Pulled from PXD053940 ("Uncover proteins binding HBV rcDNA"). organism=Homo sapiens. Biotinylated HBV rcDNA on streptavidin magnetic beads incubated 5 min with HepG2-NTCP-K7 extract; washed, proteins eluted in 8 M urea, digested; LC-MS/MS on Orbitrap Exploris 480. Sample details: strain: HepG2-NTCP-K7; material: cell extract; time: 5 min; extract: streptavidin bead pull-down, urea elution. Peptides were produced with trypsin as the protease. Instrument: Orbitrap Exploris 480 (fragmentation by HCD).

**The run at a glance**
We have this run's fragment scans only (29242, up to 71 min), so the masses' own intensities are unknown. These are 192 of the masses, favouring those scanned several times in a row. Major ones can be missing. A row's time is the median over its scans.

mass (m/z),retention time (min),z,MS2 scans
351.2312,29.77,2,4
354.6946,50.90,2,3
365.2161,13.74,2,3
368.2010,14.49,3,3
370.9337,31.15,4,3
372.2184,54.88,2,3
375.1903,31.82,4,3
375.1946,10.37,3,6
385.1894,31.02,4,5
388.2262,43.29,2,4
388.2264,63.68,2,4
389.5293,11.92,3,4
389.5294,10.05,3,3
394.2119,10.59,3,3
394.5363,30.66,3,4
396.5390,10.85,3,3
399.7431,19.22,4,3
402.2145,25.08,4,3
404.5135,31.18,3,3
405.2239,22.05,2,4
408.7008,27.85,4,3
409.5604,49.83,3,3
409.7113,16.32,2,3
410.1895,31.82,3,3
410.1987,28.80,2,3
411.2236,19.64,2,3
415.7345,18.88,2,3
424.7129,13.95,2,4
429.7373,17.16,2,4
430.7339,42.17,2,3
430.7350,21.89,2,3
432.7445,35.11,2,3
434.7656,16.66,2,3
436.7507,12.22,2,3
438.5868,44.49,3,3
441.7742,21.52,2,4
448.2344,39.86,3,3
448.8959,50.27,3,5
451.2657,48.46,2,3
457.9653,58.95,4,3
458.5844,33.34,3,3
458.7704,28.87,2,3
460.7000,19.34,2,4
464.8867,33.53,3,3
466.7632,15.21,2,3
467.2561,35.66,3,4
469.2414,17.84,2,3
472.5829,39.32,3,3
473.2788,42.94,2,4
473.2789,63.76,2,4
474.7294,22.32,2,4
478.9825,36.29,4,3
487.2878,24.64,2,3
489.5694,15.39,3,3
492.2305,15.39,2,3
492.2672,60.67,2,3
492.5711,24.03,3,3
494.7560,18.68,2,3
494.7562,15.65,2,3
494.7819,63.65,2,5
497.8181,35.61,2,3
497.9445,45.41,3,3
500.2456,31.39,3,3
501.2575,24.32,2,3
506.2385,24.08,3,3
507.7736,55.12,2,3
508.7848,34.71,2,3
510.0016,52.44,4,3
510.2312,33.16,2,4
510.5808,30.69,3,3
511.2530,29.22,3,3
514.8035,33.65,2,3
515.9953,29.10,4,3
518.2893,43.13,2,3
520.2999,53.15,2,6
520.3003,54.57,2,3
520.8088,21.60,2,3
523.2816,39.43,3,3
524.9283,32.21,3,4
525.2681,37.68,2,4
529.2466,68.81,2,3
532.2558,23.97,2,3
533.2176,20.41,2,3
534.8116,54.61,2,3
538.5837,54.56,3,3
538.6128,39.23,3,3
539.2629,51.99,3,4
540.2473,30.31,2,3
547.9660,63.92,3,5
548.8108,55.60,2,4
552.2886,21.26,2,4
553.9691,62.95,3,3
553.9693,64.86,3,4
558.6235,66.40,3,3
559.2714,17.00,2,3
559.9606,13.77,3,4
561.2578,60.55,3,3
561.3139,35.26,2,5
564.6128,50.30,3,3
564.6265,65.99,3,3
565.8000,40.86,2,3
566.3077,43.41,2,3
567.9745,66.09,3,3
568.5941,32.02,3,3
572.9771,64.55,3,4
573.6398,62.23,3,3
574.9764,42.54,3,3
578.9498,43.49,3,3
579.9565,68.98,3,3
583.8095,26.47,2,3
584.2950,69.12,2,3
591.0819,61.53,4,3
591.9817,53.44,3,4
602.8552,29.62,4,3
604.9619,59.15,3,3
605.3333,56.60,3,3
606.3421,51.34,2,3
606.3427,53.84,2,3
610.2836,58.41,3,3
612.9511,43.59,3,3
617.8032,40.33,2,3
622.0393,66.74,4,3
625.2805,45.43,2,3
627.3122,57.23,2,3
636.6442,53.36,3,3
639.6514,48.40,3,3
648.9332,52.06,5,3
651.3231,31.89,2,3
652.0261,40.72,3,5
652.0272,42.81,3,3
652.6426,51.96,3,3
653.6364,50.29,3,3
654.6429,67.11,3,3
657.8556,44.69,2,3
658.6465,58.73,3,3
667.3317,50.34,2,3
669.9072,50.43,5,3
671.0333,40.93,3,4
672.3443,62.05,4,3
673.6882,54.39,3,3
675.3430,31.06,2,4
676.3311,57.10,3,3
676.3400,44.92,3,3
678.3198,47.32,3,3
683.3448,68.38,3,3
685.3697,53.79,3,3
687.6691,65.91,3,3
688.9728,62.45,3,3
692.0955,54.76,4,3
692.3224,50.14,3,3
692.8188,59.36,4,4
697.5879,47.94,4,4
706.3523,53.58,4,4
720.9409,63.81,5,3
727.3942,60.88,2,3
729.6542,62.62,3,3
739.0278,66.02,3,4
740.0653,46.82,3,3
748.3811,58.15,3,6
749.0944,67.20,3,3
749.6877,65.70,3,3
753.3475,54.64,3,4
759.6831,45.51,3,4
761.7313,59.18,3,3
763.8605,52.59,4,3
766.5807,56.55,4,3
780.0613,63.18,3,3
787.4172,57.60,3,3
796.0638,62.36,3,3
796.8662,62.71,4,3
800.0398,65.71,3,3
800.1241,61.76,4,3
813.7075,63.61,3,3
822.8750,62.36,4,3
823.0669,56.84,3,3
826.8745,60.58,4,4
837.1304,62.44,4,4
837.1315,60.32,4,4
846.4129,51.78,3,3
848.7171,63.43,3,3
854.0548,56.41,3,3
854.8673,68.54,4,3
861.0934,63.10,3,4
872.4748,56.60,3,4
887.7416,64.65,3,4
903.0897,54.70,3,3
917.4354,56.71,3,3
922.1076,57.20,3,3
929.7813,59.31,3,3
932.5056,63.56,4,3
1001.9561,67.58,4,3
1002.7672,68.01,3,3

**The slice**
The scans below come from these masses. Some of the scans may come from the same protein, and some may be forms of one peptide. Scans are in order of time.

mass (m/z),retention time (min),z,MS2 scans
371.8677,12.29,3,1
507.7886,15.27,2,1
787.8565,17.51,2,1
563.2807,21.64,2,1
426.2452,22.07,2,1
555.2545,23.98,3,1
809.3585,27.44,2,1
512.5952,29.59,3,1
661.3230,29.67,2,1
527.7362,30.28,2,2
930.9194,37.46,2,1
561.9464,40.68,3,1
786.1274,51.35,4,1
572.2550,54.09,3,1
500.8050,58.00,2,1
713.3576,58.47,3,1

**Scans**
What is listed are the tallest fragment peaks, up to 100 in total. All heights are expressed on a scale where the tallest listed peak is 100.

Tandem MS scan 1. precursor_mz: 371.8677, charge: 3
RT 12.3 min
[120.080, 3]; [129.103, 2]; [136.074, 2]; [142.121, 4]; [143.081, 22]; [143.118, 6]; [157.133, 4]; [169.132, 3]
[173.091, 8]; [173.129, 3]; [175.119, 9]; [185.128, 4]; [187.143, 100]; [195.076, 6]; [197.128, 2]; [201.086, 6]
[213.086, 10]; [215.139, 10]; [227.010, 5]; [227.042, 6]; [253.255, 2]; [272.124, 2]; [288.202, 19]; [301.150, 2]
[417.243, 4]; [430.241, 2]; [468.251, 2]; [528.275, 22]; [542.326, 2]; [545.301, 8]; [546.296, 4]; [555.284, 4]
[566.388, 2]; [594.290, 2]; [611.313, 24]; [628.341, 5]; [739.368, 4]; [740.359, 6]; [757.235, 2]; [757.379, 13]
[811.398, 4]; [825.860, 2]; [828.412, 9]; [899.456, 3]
Fragment ions: 173.091 a2; 175.119 y1; 201.086 b2; 288.202 y2; 611.313 b6; 739.368 b7
Candidates:
- AEPEALQSLR, likely
Source protein: MSL complex subunit 3 (MSL3, Q8N5Y2), if the peptide is right

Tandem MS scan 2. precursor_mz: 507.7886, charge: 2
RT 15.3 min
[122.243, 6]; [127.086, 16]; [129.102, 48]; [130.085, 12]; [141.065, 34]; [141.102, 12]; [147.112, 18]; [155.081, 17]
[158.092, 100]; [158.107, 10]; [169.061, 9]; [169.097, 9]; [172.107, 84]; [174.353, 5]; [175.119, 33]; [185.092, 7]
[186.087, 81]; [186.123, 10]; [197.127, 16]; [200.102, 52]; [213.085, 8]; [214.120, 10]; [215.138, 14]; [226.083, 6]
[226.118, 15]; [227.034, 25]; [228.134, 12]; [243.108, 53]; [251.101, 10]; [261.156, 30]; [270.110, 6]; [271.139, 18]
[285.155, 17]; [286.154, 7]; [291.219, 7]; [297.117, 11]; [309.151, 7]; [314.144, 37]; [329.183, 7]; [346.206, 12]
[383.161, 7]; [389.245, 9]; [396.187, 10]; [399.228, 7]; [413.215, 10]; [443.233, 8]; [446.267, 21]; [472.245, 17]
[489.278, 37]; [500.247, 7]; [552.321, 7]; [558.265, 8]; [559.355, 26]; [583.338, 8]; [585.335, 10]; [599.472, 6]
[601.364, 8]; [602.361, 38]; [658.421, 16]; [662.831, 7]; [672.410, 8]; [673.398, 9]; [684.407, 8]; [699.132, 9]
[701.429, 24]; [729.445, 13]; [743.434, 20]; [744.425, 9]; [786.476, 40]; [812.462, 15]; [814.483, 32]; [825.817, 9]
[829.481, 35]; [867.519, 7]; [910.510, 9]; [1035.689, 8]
Fragment ions: 129.102 y1-18; 130.085 y1-17; 147.112 y1; 158.092 a2; 169.061 b2-17; 186.087 b2; 186.123 y2-18; 200.102 int AGA; 226.083 b3-17; 228.134 int GAV; 243.108 b3; 261.156 y3; 297.117 b4-17; 314.144 b4; 396.187 b5-17; 413.215 b5; 472.245 y5-17; 489.278 y5; 585.335 y6-17; 602.361 y6; 684.407 y7-17; 701.429 y7; 812.462 y9-17; 829.481 y9
Candidates:
- NAGAVIGK[+43.0058]GGK, very likely
Source protein: Heterogeneous nuclear ribonucleoprotein K (HNRNPK, P61978)

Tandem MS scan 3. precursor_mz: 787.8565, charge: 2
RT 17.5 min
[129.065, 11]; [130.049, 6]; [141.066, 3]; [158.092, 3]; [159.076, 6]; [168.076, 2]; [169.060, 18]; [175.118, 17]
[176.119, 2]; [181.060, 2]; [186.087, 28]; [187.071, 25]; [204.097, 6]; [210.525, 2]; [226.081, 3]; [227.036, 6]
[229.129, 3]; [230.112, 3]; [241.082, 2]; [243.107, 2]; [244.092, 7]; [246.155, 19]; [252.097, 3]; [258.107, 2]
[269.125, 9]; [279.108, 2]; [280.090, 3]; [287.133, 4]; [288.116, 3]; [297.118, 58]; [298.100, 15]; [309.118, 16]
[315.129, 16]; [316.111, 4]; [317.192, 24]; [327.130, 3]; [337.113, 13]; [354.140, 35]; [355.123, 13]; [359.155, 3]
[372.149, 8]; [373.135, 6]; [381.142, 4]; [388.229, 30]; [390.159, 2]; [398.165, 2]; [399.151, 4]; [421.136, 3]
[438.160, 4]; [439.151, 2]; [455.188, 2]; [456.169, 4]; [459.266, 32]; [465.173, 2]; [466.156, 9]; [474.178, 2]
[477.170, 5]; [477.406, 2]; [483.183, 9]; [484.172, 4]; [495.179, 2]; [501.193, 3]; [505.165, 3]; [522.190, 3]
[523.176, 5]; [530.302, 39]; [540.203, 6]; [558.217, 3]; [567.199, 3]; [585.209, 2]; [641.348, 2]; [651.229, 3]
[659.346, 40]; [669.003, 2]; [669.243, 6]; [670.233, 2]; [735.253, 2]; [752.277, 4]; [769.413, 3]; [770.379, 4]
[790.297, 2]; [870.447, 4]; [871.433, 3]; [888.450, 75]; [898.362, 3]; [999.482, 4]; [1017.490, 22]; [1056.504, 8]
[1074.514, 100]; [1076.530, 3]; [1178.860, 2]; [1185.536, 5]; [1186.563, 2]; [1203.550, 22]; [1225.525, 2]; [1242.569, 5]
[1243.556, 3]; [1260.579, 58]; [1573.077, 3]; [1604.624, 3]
Fragment ions: 158.092 y1-17; 159.076 a2; 169.060 b2-18; 175.118 y1; 176.119 y1+i; 186.087 int GQ; 187.071 b2; 226.081 int GEG-18; 229.129 y2-17; 230.112 int TQ; 243.107 int GQG; 244.092 int GEG; 246.155 y2; 258.107 int QE; 287.133 a3; 288.116 int GET; 297.118 b3-18; 298.100 b3-17; 315.129 b3; 316.111 int EGE; 317.192 y3; 354.140 b4-18; 355.123 b4-17; 359.155 int ETQ; 372.149 b4; 373.135 int GEGE; 388.229 y4; 459.266 y5; 483.183 b5-18; 501.193 b5; 530.302 y6; 540.203 b6-18; 558.217 b6; 659.346 y7; 669.243 b7-18; 670.233 b7-17; 770.379 y8-17; 870.447 y9-18; 888.450 y9; 999.482 y10-18; 1017.490 y10; 1056.504 y11-18; 1074.514 y11; 1185.536 y12-18; 1203.550 y12; 1242.569 y13-18; 1243.556 y13-17; 1260.579 y13
Candidates:
- EGQGEGETQEAAAAAR, near certain
Source protein: Epiplakin (EPPK1, P58107)

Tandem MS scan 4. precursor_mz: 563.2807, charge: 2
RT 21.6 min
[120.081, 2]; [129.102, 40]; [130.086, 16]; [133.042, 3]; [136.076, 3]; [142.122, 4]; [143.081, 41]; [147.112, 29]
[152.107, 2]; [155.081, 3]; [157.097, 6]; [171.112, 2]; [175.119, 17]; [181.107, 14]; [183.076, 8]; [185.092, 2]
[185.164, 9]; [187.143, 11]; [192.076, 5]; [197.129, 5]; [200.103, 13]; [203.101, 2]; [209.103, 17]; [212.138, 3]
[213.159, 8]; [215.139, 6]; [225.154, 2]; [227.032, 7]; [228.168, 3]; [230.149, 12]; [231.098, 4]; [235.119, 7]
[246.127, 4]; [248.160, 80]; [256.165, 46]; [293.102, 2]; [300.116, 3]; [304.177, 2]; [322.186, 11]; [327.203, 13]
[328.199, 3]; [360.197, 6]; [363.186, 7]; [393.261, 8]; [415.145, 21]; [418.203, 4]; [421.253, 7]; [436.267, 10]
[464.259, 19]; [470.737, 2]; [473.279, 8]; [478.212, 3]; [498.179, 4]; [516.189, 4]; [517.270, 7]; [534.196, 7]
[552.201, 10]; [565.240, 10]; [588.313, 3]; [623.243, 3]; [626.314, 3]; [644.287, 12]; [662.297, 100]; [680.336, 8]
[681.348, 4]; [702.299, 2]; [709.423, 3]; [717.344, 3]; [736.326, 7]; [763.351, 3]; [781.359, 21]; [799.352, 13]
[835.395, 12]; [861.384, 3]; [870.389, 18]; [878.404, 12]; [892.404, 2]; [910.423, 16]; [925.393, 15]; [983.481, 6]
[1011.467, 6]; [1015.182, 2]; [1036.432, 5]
Fragment ions: 129.102 y1-18; 130.086 y1-17; 143.081 b1; 147.112 y1; 157.097 int PS-28; 181.107 int AH-28; 185.092 int PS; 209.103 int AH; 228.168 a2; 230.149 y2-18; 235.119 int HP; 248.160 y2; 256.165 b2; 300.116 int PSD; 322.186 int LAH; 327.203 b3; 363.186 y3; 415.145 int PSDD; 436.267 a4; 464.259 b4; 478.212 y4; 516.189 int PSDDT; 565.240 y5; 644.287 y6-18; 662.297 y6; 799.352 y7; 870.389 y8; 878.404 b8; 983.481 y9
Candidates:
- [+43.0058]-VLAHPSDDTK, very likely
Source protein: Epiplakin (EPPK1, P58107)

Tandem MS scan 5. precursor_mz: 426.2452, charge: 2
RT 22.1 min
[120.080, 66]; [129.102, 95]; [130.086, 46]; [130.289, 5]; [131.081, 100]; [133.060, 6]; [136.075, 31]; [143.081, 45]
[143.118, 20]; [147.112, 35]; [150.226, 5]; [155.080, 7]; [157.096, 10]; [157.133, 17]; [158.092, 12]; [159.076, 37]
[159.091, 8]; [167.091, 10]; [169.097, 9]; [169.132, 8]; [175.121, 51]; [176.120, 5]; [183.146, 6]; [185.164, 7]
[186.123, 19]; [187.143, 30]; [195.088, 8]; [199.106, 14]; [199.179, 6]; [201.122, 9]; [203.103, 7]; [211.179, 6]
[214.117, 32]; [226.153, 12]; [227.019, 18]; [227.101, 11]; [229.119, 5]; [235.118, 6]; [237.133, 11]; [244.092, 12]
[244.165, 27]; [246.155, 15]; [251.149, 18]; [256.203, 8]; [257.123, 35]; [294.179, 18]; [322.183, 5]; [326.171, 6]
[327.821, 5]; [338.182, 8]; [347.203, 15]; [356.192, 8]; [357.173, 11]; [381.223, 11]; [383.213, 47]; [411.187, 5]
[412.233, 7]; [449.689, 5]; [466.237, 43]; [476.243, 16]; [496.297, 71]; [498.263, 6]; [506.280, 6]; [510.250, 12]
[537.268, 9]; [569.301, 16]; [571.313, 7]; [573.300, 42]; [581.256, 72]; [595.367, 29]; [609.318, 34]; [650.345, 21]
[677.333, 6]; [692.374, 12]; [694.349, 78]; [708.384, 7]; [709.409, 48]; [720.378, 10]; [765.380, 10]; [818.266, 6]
Fragment ions: 143.081 b1; 158.092 y1-17; 175.121 y1; 246.155 y2; 257.123 b2; 338.182 b3-18; 356.192 b3; 383.213 y3; 496.297 y4; 595.367 y5; 709.409 y6
Candidates:
- [+43.0058]-VNVIHAR, very likely
Source protein: AP-2 complex subunit mu (AP2M1, Q96CW1)

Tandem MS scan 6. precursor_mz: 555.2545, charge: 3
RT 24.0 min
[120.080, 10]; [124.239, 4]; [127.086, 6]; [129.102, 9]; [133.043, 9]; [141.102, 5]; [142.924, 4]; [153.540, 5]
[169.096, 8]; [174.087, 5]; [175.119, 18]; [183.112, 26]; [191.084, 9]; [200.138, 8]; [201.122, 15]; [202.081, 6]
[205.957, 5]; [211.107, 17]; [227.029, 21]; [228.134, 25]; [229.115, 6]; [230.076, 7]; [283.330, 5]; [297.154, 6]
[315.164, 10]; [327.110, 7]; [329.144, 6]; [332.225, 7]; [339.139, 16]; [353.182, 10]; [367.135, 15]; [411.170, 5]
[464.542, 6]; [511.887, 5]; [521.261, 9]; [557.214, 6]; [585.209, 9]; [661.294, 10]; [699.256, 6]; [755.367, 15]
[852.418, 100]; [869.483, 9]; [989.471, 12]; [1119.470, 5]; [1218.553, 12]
Fragment ions: 120.080 F immonium; 174.087 int NS-28; 175.119 y1; 200.138 a2; 202.081 int NS; 211.107 b2-17; 228.134 b2; 230.076 int GGD; 297.154 b3-18; 315.164 b3; 367.135 int GGDH; 521.261 y5; 755.367 y7; 852.418 y8; 989.471 y9; 1218.553 y12
Candidates:
- INSMGGDHPSFTSGTR, near certain
Source protein: Zinc finger protein 318 (ZNF318, Q5VUA4)

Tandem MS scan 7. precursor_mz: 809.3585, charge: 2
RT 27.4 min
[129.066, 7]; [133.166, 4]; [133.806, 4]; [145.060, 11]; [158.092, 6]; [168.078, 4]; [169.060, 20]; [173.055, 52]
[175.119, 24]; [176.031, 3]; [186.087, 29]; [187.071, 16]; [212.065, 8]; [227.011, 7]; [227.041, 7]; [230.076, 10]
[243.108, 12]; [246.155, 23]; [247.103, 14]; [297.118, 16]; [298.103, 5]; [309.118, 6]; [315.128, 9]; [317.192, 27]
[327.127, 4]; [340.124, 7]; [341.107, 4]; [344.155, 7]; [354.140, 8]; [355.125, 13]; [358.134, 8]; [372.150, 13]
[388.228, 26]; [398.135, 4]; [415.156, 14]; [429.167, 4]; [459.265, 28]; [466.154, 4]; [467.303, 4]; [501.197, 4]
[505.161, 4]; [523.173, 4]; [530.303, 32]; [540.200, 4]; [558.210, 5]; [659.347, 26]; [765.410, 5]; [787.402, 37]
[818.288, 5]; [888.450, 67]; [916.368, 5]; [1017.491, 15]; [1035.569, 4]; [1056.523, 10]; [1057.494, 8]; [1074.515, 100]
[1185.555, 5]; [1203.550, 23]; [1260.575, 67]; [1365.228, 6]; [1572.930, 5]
Against scan 3, the neutral mass is about 43.00 Da heavier. Shared peaks include that scan's y5, y6, y7, y9, y10, y11, y12 and y13. Shifted by that mass: scan 3's b2 to 230.076, b3 to 358.134, b4 to 415.156.
Fragment ions: 145.060 a1; 158.092 y1-17; 169.060 int GE-18; 173.055 b1; 175.119 y1; 186.087 int GQ; 187.071 int GE; 212.065 b2-18; 230.076 b2; 243.108 int GQG; 246.155 y2; 297.118 int QGE-18; 315.128 int QGE; 317.192 y3; 340.124 b3-18; 341.107 b3-17; 358.134 b3; 372.150 int GQGE; 388.228 y4; 415.156 b4; 459.265 y5; 530.303 y6; 659.347 y7; 787.402 y8; 888.450 y9; 1017.491 y10; 1057.494 y11-17; 1074.515 y11; 1185.555 y12-18; 1203.550 y12; 1260.575 y13
Candidates:
- [+43.0058]-EGQGEGETQEAAAAAR, very likely
Source protein: Epiplakin (EPPK1, P58107)

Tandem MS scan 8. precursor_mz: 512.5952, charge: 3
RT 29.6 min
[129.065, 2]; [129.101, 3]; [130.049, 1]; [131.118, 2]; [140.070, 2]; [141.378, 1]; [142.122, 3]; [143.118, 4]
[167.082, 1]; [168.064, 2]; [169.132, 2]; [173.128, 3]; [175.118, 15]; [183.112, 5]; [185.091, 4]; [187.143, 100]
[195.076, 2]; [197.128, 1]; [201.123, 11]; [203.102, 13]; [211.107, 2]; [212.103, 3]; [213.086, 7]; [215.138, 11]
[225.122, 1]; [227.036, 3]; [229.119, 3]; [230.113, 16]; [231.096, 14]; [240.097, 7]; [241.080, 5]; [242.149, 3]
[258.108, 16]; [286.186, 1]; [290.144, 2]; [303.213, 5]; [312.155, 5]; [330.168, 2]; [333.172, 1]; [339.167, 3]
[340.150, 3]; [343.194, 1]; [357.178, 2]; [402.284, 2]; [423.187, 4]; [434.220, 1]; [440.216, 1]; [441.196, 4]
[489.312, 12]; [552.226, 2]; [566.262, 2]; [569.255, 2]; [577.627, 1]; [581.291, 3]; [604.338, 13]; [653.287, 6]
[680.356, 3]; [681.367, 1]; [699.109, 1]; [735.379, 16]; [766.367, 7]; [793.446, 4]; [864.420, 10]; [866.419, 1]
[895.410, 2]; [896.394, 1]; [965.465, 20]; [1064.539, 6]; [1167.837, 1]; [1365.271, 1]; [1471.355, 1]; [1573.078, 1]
Fragment ions: 173.128 int VT-28; 175.118 y1; 183.112 int VT-18; 187.143 a2; 197.128 b2-18; 201.123 int VT; 211.107 int EV-18; 215.138 b2; 229.119 int EV; 230.113 int QE-28; 240.097 int QE-18; 242.149 int LQ; 258.108 int QE; 286.186 y2-17; 303.213 y2; 339.167 int QEV-18; 343.194 b3; 357.178 int QEV; 402.284 y3; 489.312 y4; 604.338 y5; 735.379 y6; 864.420 y7; 965.465 y8; 1064.539 y9
Candidates:
- TLQEVTEMDSVKR, near certain
Source protein: Epiplakin (EPPK1, P58107)
Apparently also in the isolation window: TEIVFTGEK [z=2] - 231.096 b2; 434.220 y4; 581.291 y5; 680.356 y6; 793.446 y7

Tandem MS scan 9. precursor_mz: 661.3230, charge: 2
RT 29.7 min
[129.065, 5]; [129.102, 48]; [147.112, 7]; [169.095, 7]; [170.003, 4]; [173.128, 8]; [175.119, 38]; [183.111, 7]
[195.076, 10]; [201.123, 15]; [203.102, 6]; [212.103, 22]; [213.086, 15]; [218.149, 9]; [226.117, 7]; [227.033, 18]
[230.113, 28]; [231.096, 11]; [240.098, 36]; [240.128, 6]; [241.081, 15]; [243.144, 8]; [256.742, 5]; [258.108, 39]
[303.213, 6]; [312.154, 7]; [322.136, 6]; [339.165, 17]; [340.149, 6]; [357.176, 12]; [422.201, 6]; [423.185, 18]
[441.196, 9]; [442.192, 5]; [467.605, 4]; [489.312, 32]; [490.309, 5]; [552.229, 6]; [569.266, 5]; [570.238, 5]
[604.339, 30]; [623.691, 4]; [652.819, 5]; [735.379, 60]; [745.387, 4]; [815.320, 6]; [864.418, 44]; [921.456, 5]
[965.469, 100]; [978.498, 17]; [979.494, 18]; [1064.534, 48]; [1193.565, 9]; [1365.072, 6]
Compared with scan 8, the neutral mass is about 214.13 Da lighter. Recurring here: scan 8's y1, y2, y4, y5, y6, y7, y8 and y9.
Fragment ions: 173.128 int VT-28; 175.119 y1; 183.111 int VT-18; 201.123 int VT; 203.102 int TE-28; 213.086 int TE-18; 230.113 a2; 231.096 int TE; 240.098 b2-18; 241.081 b2-17; 258.108 b2; 303.213 y2; 339.165 b3-18; 340.149 b3-17; 357.176 b3; 441.196 b4-17; 489.312 y4; 570.238 b5-17; 604.339 y5; 735.379 y6; 815.320 b7-18; 864.418 y7; 965.469 y8; 1064.534 y9
Candidates:
- QEVTEMDSVKR, near certain
Source protein: Epiplakin (EPPK1, P58107)

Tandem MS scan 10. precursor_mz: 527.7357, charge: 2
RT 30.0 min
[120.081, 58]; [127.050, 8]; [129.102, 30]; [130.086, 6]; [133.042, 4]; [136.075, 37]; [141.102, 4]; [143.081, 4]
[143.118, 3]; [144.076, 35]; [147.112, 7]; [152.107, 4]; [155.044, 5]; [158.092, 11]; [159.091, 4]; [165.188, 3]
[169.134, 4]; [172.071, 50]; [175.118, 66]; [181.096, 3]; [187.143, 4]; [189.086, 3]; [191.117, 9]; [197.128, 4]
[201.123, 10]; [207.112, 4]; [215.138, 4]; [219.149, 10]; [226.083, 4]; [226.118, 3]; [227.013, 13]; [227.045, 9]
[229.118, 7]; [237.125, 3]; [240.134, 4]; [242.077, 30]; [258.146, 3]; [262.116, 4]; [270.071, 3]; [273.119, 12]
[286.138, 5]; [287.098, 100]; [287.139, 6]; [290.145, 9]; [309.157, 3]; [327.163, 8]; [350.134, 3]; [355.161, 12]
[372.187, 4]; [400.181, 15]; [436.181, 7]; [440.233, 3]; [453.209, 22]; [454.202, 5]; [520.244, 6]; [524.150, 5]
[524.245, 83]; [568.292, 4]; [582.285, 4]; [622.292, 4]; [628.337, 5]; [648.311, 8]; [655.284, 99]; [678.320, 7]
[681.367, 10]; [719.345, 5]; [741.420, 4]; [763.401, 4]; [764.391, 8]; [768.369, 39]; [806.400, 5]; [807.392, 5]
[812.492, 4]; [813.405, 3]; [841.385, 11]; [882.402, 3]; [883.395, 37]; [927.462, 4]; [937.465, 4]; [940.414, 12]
Fragment ions: 136.075 Y immonium; 144.076 a2; 158.092 y1-17; 172.071 b2; 175.118 y1; 201.123 int DL-28; 229.118 int DL; 273.119 y2-17; 286.138 int GDL; 287.098 b3; 290.145 y2; 350.134 int AYD; 372.187 a4; 400.181 b4; 436.181 y3-17; 453.209 y3; 524.245 y4; 655.284 y5; 768.369 y6; 883.395 y7; 940.414 y8
Candidates:
- [+57.0215]-GGDLMAYDR, very likely
Source protein: Heterogeneous nuclear ribonucleoprotein K (HNRNPK, P61978)

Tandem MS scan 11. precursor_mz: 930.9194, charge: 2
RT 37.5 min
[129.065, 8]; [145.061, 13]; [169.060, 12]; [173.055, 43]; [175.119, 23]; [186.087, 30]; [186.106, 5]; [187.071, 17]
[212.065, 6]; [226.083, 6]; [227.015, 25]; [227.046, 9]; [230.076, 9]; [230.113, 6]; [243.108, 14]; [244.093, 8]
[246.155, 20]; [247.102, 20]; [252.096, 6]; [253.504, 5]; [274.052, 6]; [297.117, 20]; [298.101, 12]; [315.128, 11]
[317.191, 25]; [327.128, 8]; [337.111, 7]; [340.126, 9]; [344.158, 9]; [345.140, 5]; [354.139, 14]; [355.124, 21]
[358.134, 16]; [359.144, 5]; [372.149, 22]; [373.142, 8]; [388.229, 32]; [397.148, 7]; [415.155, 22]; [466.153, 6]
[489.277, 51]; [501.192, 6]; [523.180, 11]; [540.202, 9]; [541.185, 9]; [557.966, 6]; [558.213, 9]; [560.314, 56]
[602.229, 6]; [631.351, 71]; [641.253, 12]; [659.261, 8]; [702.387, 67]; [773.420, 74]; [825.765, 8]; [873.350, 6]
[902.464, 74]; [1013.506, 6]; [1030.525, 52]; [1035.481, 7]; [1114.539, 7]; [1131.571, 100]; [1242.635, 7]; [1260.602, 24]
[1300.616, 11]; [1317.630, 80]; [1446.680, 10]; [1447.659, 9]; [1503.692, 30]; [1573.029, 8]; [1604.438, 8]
Fragment ions: 145.061 a1; 169.060 int GE-18; 173.055 b1; 175.119 y1; 186.087 int GQ; 187.071 int GE; 212.065 b2-18; 226.083 int GEG-18; 230.076 b2; 230.113 int TQ; 243.108 int GQG; 244.093 int GEG; 246.155 y2; 297.117 int QGE-18; 315.128 int QGE; 317.191 y3; 340.126 b3-18; 358.134 b3; 372.149 int GQGE; 388.229 y4; 397.148 b4-18; 415.155 b4; 489.277 y5; 560.314 y6; 631.351 y7; 702.387 y8; 773.420 y9; 902.464 y10; 1013.506 y11-17; 1030.525 y11; 1114.539 y12-17; 1131.571 y12; 1260.602 y13; 1300.616 y14-17; 1317.630 y14; 1446.680 y15; 1503.692 y16
Candidates:
- [+43.0058]-EGQGEGETQEAAAATAAAR, very likely
Source protein: Epiplakin (EPPK1, P58107)

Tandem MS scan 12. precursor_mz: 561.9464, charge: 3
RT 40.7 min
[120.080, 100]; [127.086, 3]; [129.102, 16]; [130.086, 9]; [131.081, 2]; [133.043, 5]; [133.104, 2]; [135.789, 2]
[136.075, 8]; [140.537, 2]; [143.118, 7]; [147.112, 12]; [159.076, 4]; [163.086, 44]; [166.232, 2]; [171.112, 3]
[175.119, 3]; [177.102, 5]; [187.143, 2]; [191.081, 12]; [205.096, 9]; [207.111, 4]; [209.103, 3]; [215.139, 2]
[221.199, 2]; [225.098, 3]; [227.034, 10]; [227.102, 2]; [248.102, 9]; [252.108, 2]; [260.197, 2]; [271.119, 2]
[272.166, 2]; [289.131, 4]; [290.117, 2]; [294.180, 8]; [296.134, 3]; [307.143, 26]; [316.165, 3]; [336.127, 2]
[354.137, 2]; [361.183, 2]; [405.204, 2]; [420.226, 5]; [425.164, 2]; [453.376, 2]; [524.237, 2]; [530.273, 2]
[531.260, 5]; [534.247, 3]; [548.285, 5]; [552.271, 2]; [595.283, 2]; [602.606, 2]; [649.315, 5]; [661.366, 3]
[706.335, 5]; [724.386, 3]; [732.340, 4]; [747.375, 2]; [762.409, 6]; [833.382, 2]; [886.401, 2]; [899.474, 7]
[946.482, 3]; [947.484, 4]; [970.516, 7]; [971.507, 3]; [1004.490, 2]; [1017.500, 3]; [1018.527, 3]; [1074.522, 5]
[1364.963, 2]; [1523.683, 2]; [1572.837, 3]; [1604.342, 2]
Fragment ions: 120.080 F immonium; 129.102 y1-18; 130.086 y1-17; 133.043 C(cam) immonium; 143.118 int GL-28; 147.112 y1; 163.086 a1; 171.112 int GL; 187.143 int TI-28; 191.081 b1; 209.103 int HA; 215.139 int TI; 225.098 int SH; 248.102 b2; 289.131 y2-18; 290.117 y2-17; 296.134 int SHA; 307.143 y2; 336.127 int ESH-18; 354.137 int ESH; 361.183 b3; 420.226 y3; 530.273 y4-18; 531.260 y4-17; 548.285 y4; 661.366 y5; 747.375 y13(2+); 762.409 y6; 899.474 y7; 970.516 y8
Candidates:
- [+43.0058]-FGLESHAHTIQIC[+57.0215]K, very likely
Source protein: ATP-binding cassette sub-family F member 1 (ABCF1, Q8NE71)

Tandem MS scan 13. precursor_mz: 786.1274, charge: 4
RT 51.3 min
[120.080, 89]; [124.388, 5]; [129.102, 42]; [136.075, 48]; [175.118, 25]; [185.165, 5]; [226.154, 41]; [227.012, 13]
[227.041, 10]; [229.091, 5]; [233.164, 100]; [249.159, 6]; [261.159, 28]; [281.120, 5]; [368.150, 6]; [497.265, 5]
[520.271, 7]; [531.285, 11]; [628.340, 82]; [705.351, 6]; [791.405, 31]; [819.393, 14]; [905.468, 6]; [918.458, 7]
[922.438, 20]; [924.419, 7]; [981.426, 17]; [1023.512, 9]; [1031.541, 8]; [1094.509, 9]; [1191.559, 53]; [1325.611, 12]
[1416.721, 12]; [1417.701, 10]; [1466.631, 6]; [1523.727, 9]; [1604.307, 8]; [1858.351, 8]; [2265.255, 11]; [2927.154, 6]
Fragment ions: 120.080 F immonium; 136.075 Y immonium; 175.118 y1; 226.154 int PK; 233.164 a2; 261.159 b2; 981.426 y9; 1094.509 y10; 1191.559 y11; 1416.721 y13
Candidates:
- FLYGDEEEDLKAESVPKPLGSSESEVMR, very likely
Source protein: Zinc finger protein 318 (ZNF318, Q5VUA4)
Apparently also in the isolation window: KDLYANNVLSGGTTMYPGIADR [z=3] - 520.271 b4; 531.285 y5; 628.340 y6; 705.351 b6; 791.405 y7; 819.393 b7; 922.438 y8; 1325.611 y13

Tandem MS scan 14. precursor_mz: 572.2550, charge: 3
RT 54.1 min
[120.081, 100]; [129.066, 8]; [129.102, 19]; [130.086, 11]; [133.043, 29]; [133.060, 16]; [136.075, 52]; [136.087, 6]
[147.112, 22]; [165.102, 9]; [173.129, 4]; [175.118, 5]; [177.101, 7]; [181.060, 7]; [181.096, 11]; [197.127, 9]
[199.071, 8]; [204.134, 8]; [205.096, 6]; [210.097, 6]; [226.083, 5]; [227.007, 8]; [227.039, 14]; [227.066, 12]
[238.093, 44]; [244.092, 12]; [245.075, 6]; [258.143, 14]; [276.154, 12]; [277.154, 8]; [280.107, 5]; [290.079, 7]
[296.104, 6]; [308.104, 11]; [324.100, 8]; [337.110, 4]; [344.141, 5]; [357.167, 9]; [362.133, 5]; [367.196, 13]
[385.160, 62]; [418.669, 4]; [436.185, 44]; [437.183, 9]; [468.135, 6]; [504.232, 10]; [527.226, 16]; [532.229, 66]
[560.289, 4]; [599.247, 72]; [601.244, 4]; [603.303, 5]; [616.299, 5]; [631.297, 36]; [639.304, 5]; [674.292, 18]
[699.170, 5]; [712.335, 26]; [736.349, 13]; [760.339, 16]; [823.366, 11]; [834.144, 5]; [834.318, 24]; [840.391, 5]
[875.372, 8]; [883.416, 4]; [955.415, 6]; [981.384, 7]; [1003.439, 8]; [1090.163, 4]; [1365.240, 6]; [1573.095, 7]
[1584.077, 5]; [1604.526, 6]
Fragment ions: 120.081 F immonium; 129.102 y1-18; 130.086 y1-17; 133.043 C(cam) immonium; 136.075 Y immonium; 147.112 y1; 210.097 a2; 227.066 int ED-18; 238.093 b2; 244.092 int DQ; 245.075 int ED; 258.143 y2-18; 276.154 y2; 277.154 int IY; 290.079 int C[+57.0215]E; 296.104 int YC[+57.0215]-28; 324.100 int YC[+57.0215]; 344.141 int VED; 357.167 a3; 385.160 b3; 436.185 y3; 437.183 int IYC[+57.0215]; 504.232 a4; 532.229 b4; 599.247 y4; 603.303 a5; 631.297 b5; 712.335 y5; 760.339 b6; 823.366 y6-17; 840.391 y6; 875.372 b7; 955.415 y7
Candidates:
- [+43.0058]-GHFFVEDQIYC[+57.0215]EK, very likely
Source protein: PDZ and LIM domain protein 1 (PDLIM1, O00151)

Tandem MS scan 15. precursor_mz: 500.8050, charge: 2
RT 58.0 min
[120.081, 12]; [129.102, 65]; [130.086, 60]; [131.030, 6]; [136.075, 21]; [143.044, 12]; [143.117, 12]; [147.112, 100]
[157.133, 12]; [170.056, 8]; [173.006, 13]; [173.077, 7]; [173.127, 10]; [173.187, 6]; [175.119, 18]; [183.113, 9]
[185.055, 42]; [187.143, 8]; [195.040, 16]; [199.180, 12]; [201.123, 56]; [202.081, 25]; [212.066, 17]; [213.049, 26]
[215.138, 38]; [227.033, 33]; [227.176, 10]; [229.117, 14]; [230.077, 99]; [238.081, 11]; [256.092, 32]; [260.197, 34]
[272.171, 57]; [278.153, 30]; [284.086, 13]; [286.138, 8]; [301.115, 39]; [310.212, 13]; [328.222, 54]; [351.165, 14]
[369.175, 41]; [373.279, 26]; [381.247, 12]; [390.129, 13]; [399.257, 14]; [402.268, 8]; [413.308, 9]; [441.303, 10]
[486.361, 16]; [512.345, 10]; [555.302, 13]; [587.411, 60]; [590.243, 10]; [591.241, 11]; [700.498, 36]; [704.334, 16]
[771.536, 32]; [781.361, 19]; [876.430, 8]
Fragment ions: 129.102 y1-18; 130.086 y1-17; 147.112 y1; 187.143 int LT-28; 199.180 int LL-28; 202.081 a2; 212.066 b2-18; 213.049 b2-17; 215.138 int LT; 227.176 int LL; 230.077 b2; 260.197 y2; 284.086 b3-17; 301.115 b3; 310.212 int LTL-18; 328.222 int LTL; 373.279 y3; 399.257 int ALTL; 441.303 int LTLL; 486.361 y4; 587.411 y5; 700.498 y6; 771.536 y7
Candidates:
- DNALTLLIK, near certain
Source protein: Protein unc-45 homolog A (UNC45A, Q9H3U1)

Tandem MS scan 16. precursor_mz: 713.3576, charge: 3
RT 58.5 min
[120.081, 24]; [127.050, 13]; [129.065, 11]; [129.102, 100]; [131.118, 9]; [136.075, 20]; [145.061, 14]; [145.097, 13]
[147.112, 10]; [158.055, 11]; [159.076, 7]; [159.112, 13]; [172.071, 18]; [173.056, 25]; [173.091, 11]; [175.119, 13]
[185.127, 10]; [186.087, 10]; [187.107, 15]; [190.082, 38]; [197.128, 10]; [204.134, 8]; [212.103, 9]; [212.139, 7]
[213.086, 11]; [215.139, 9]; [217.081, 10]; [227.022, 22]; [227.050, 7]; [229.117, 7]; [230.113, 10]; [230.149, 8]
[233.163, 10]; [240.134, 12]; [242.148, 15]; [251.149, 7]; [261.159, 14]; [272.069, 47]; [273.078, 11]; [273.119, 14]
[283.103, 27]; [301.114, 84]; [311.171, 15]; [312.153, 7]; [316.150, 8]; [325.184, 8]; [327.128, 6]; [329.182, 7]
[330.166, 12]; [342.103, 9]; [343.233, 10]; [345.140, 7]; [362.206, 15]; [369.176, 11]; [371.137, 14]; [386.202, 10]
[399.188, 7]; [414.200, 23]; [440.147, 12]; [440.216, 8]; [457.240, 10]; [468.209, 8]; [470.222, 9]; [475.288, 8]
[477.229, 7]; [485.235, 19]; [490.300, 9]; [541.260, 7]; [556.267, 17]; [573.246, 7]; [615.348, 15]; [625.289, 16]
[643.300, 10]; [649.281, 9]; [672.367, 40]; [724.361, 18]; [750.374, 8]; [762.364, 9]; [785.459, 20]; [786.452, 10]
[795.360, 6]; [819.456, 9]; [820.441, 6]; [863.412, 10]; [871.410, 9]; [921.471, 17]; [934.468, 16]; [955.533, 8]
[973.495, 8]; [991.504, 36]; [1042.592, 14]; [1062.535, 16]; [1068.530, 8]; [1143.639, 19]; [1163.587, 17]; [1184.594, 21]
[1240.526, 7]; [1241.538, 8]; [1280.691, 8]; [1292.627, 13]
Fragment ions: 175.119 y1; 272.069 b2; 371.137 b3; 615.348 y5; 672.367 y6; 762.364 b15(2+); 785.459 y7; 1042.592 y10; 1143.639 y11; 1240.526 b12; 1241.538 b12+i; 1280.691 y12
Candidates:
- C[+57.0215]Q[-17.0265]VSASELHTSGILGPETLR, toss-up
Source protein: Epiplakin (EPPK1, P58107), if the peptide is right

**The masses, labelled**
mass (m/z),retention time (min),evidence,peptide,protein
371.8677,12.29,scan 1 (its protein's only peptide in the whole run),AEPEALQSLR (uncertain),"MSL3, if the peptide is right (rests on one peptide)"
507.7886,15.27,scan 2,NAGAVIGK[+43.0058]GGK,HNRNPK
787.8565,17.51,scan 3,EGQGEGETQEAAAAAR,EPPK1
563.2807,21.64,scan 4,[+43.0058]-VLAHPSDDTK,EPPK1
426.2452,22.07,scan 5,[+43.0058]-VNVIHAR,AP2M1
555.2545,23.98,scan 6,INSMGGDHPSFTSGTR,ZNF318
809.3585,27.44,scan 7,[+43.0058]-EGQGEGETQEAAAAAR,EPPK1
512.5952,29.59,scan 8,TLQEVTEMDSVKR,EPPK1
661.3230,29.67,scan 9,QEVTEMDSVKR,EPPK1
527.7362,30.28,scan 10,[+57.0215]-GGDLMAYDR,HNRNPK
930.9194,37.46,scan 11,[+43.0058]-EGQGEGETQEAAAATAAAR,EPPK1
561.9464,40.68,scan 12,[+43.0058]-FGLESHAHTIQIC[+57.0215]K,ABCF1
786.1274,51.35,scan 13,FLYGDEEEDLKAESVPKPLGSSESEVMR,ZNF318
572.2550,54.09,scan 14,[+43.0058]-GHFFVEDQIYC[+57.0215]EK,PDLIM1
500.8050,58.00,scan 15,DNALTLLIK,UNC45A
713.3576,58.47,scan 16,C[+57.0215]Q[-17.0265]VSASELHTSGILGPETLR (only a guess),"EPPK1, if the peptide is right"

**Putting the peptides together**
- Scans 2 and 10: 2 peptides of Heterogeneous nuclear ribonucleoprotein K (HNRNPK, P61978). These scans cover residues 53-63 and 317-325 of its 463 residues.
- Scans 3, 4, 7, 8, 9 and 11: 5 peptides of Epiplakin (EPPK1, P58107). These scans cover residues 2742-2754, 3150-3165, 3681-3699 and 4510-4519 of its 5088 residues. Scan 16 may belong here too.
- Scans 6 and 13: 2 peptides of Zinc finger protein 318 (ZNF318, Q5VUA4). These scans cover residues 282-297 and 537-564 of its 2279 residues.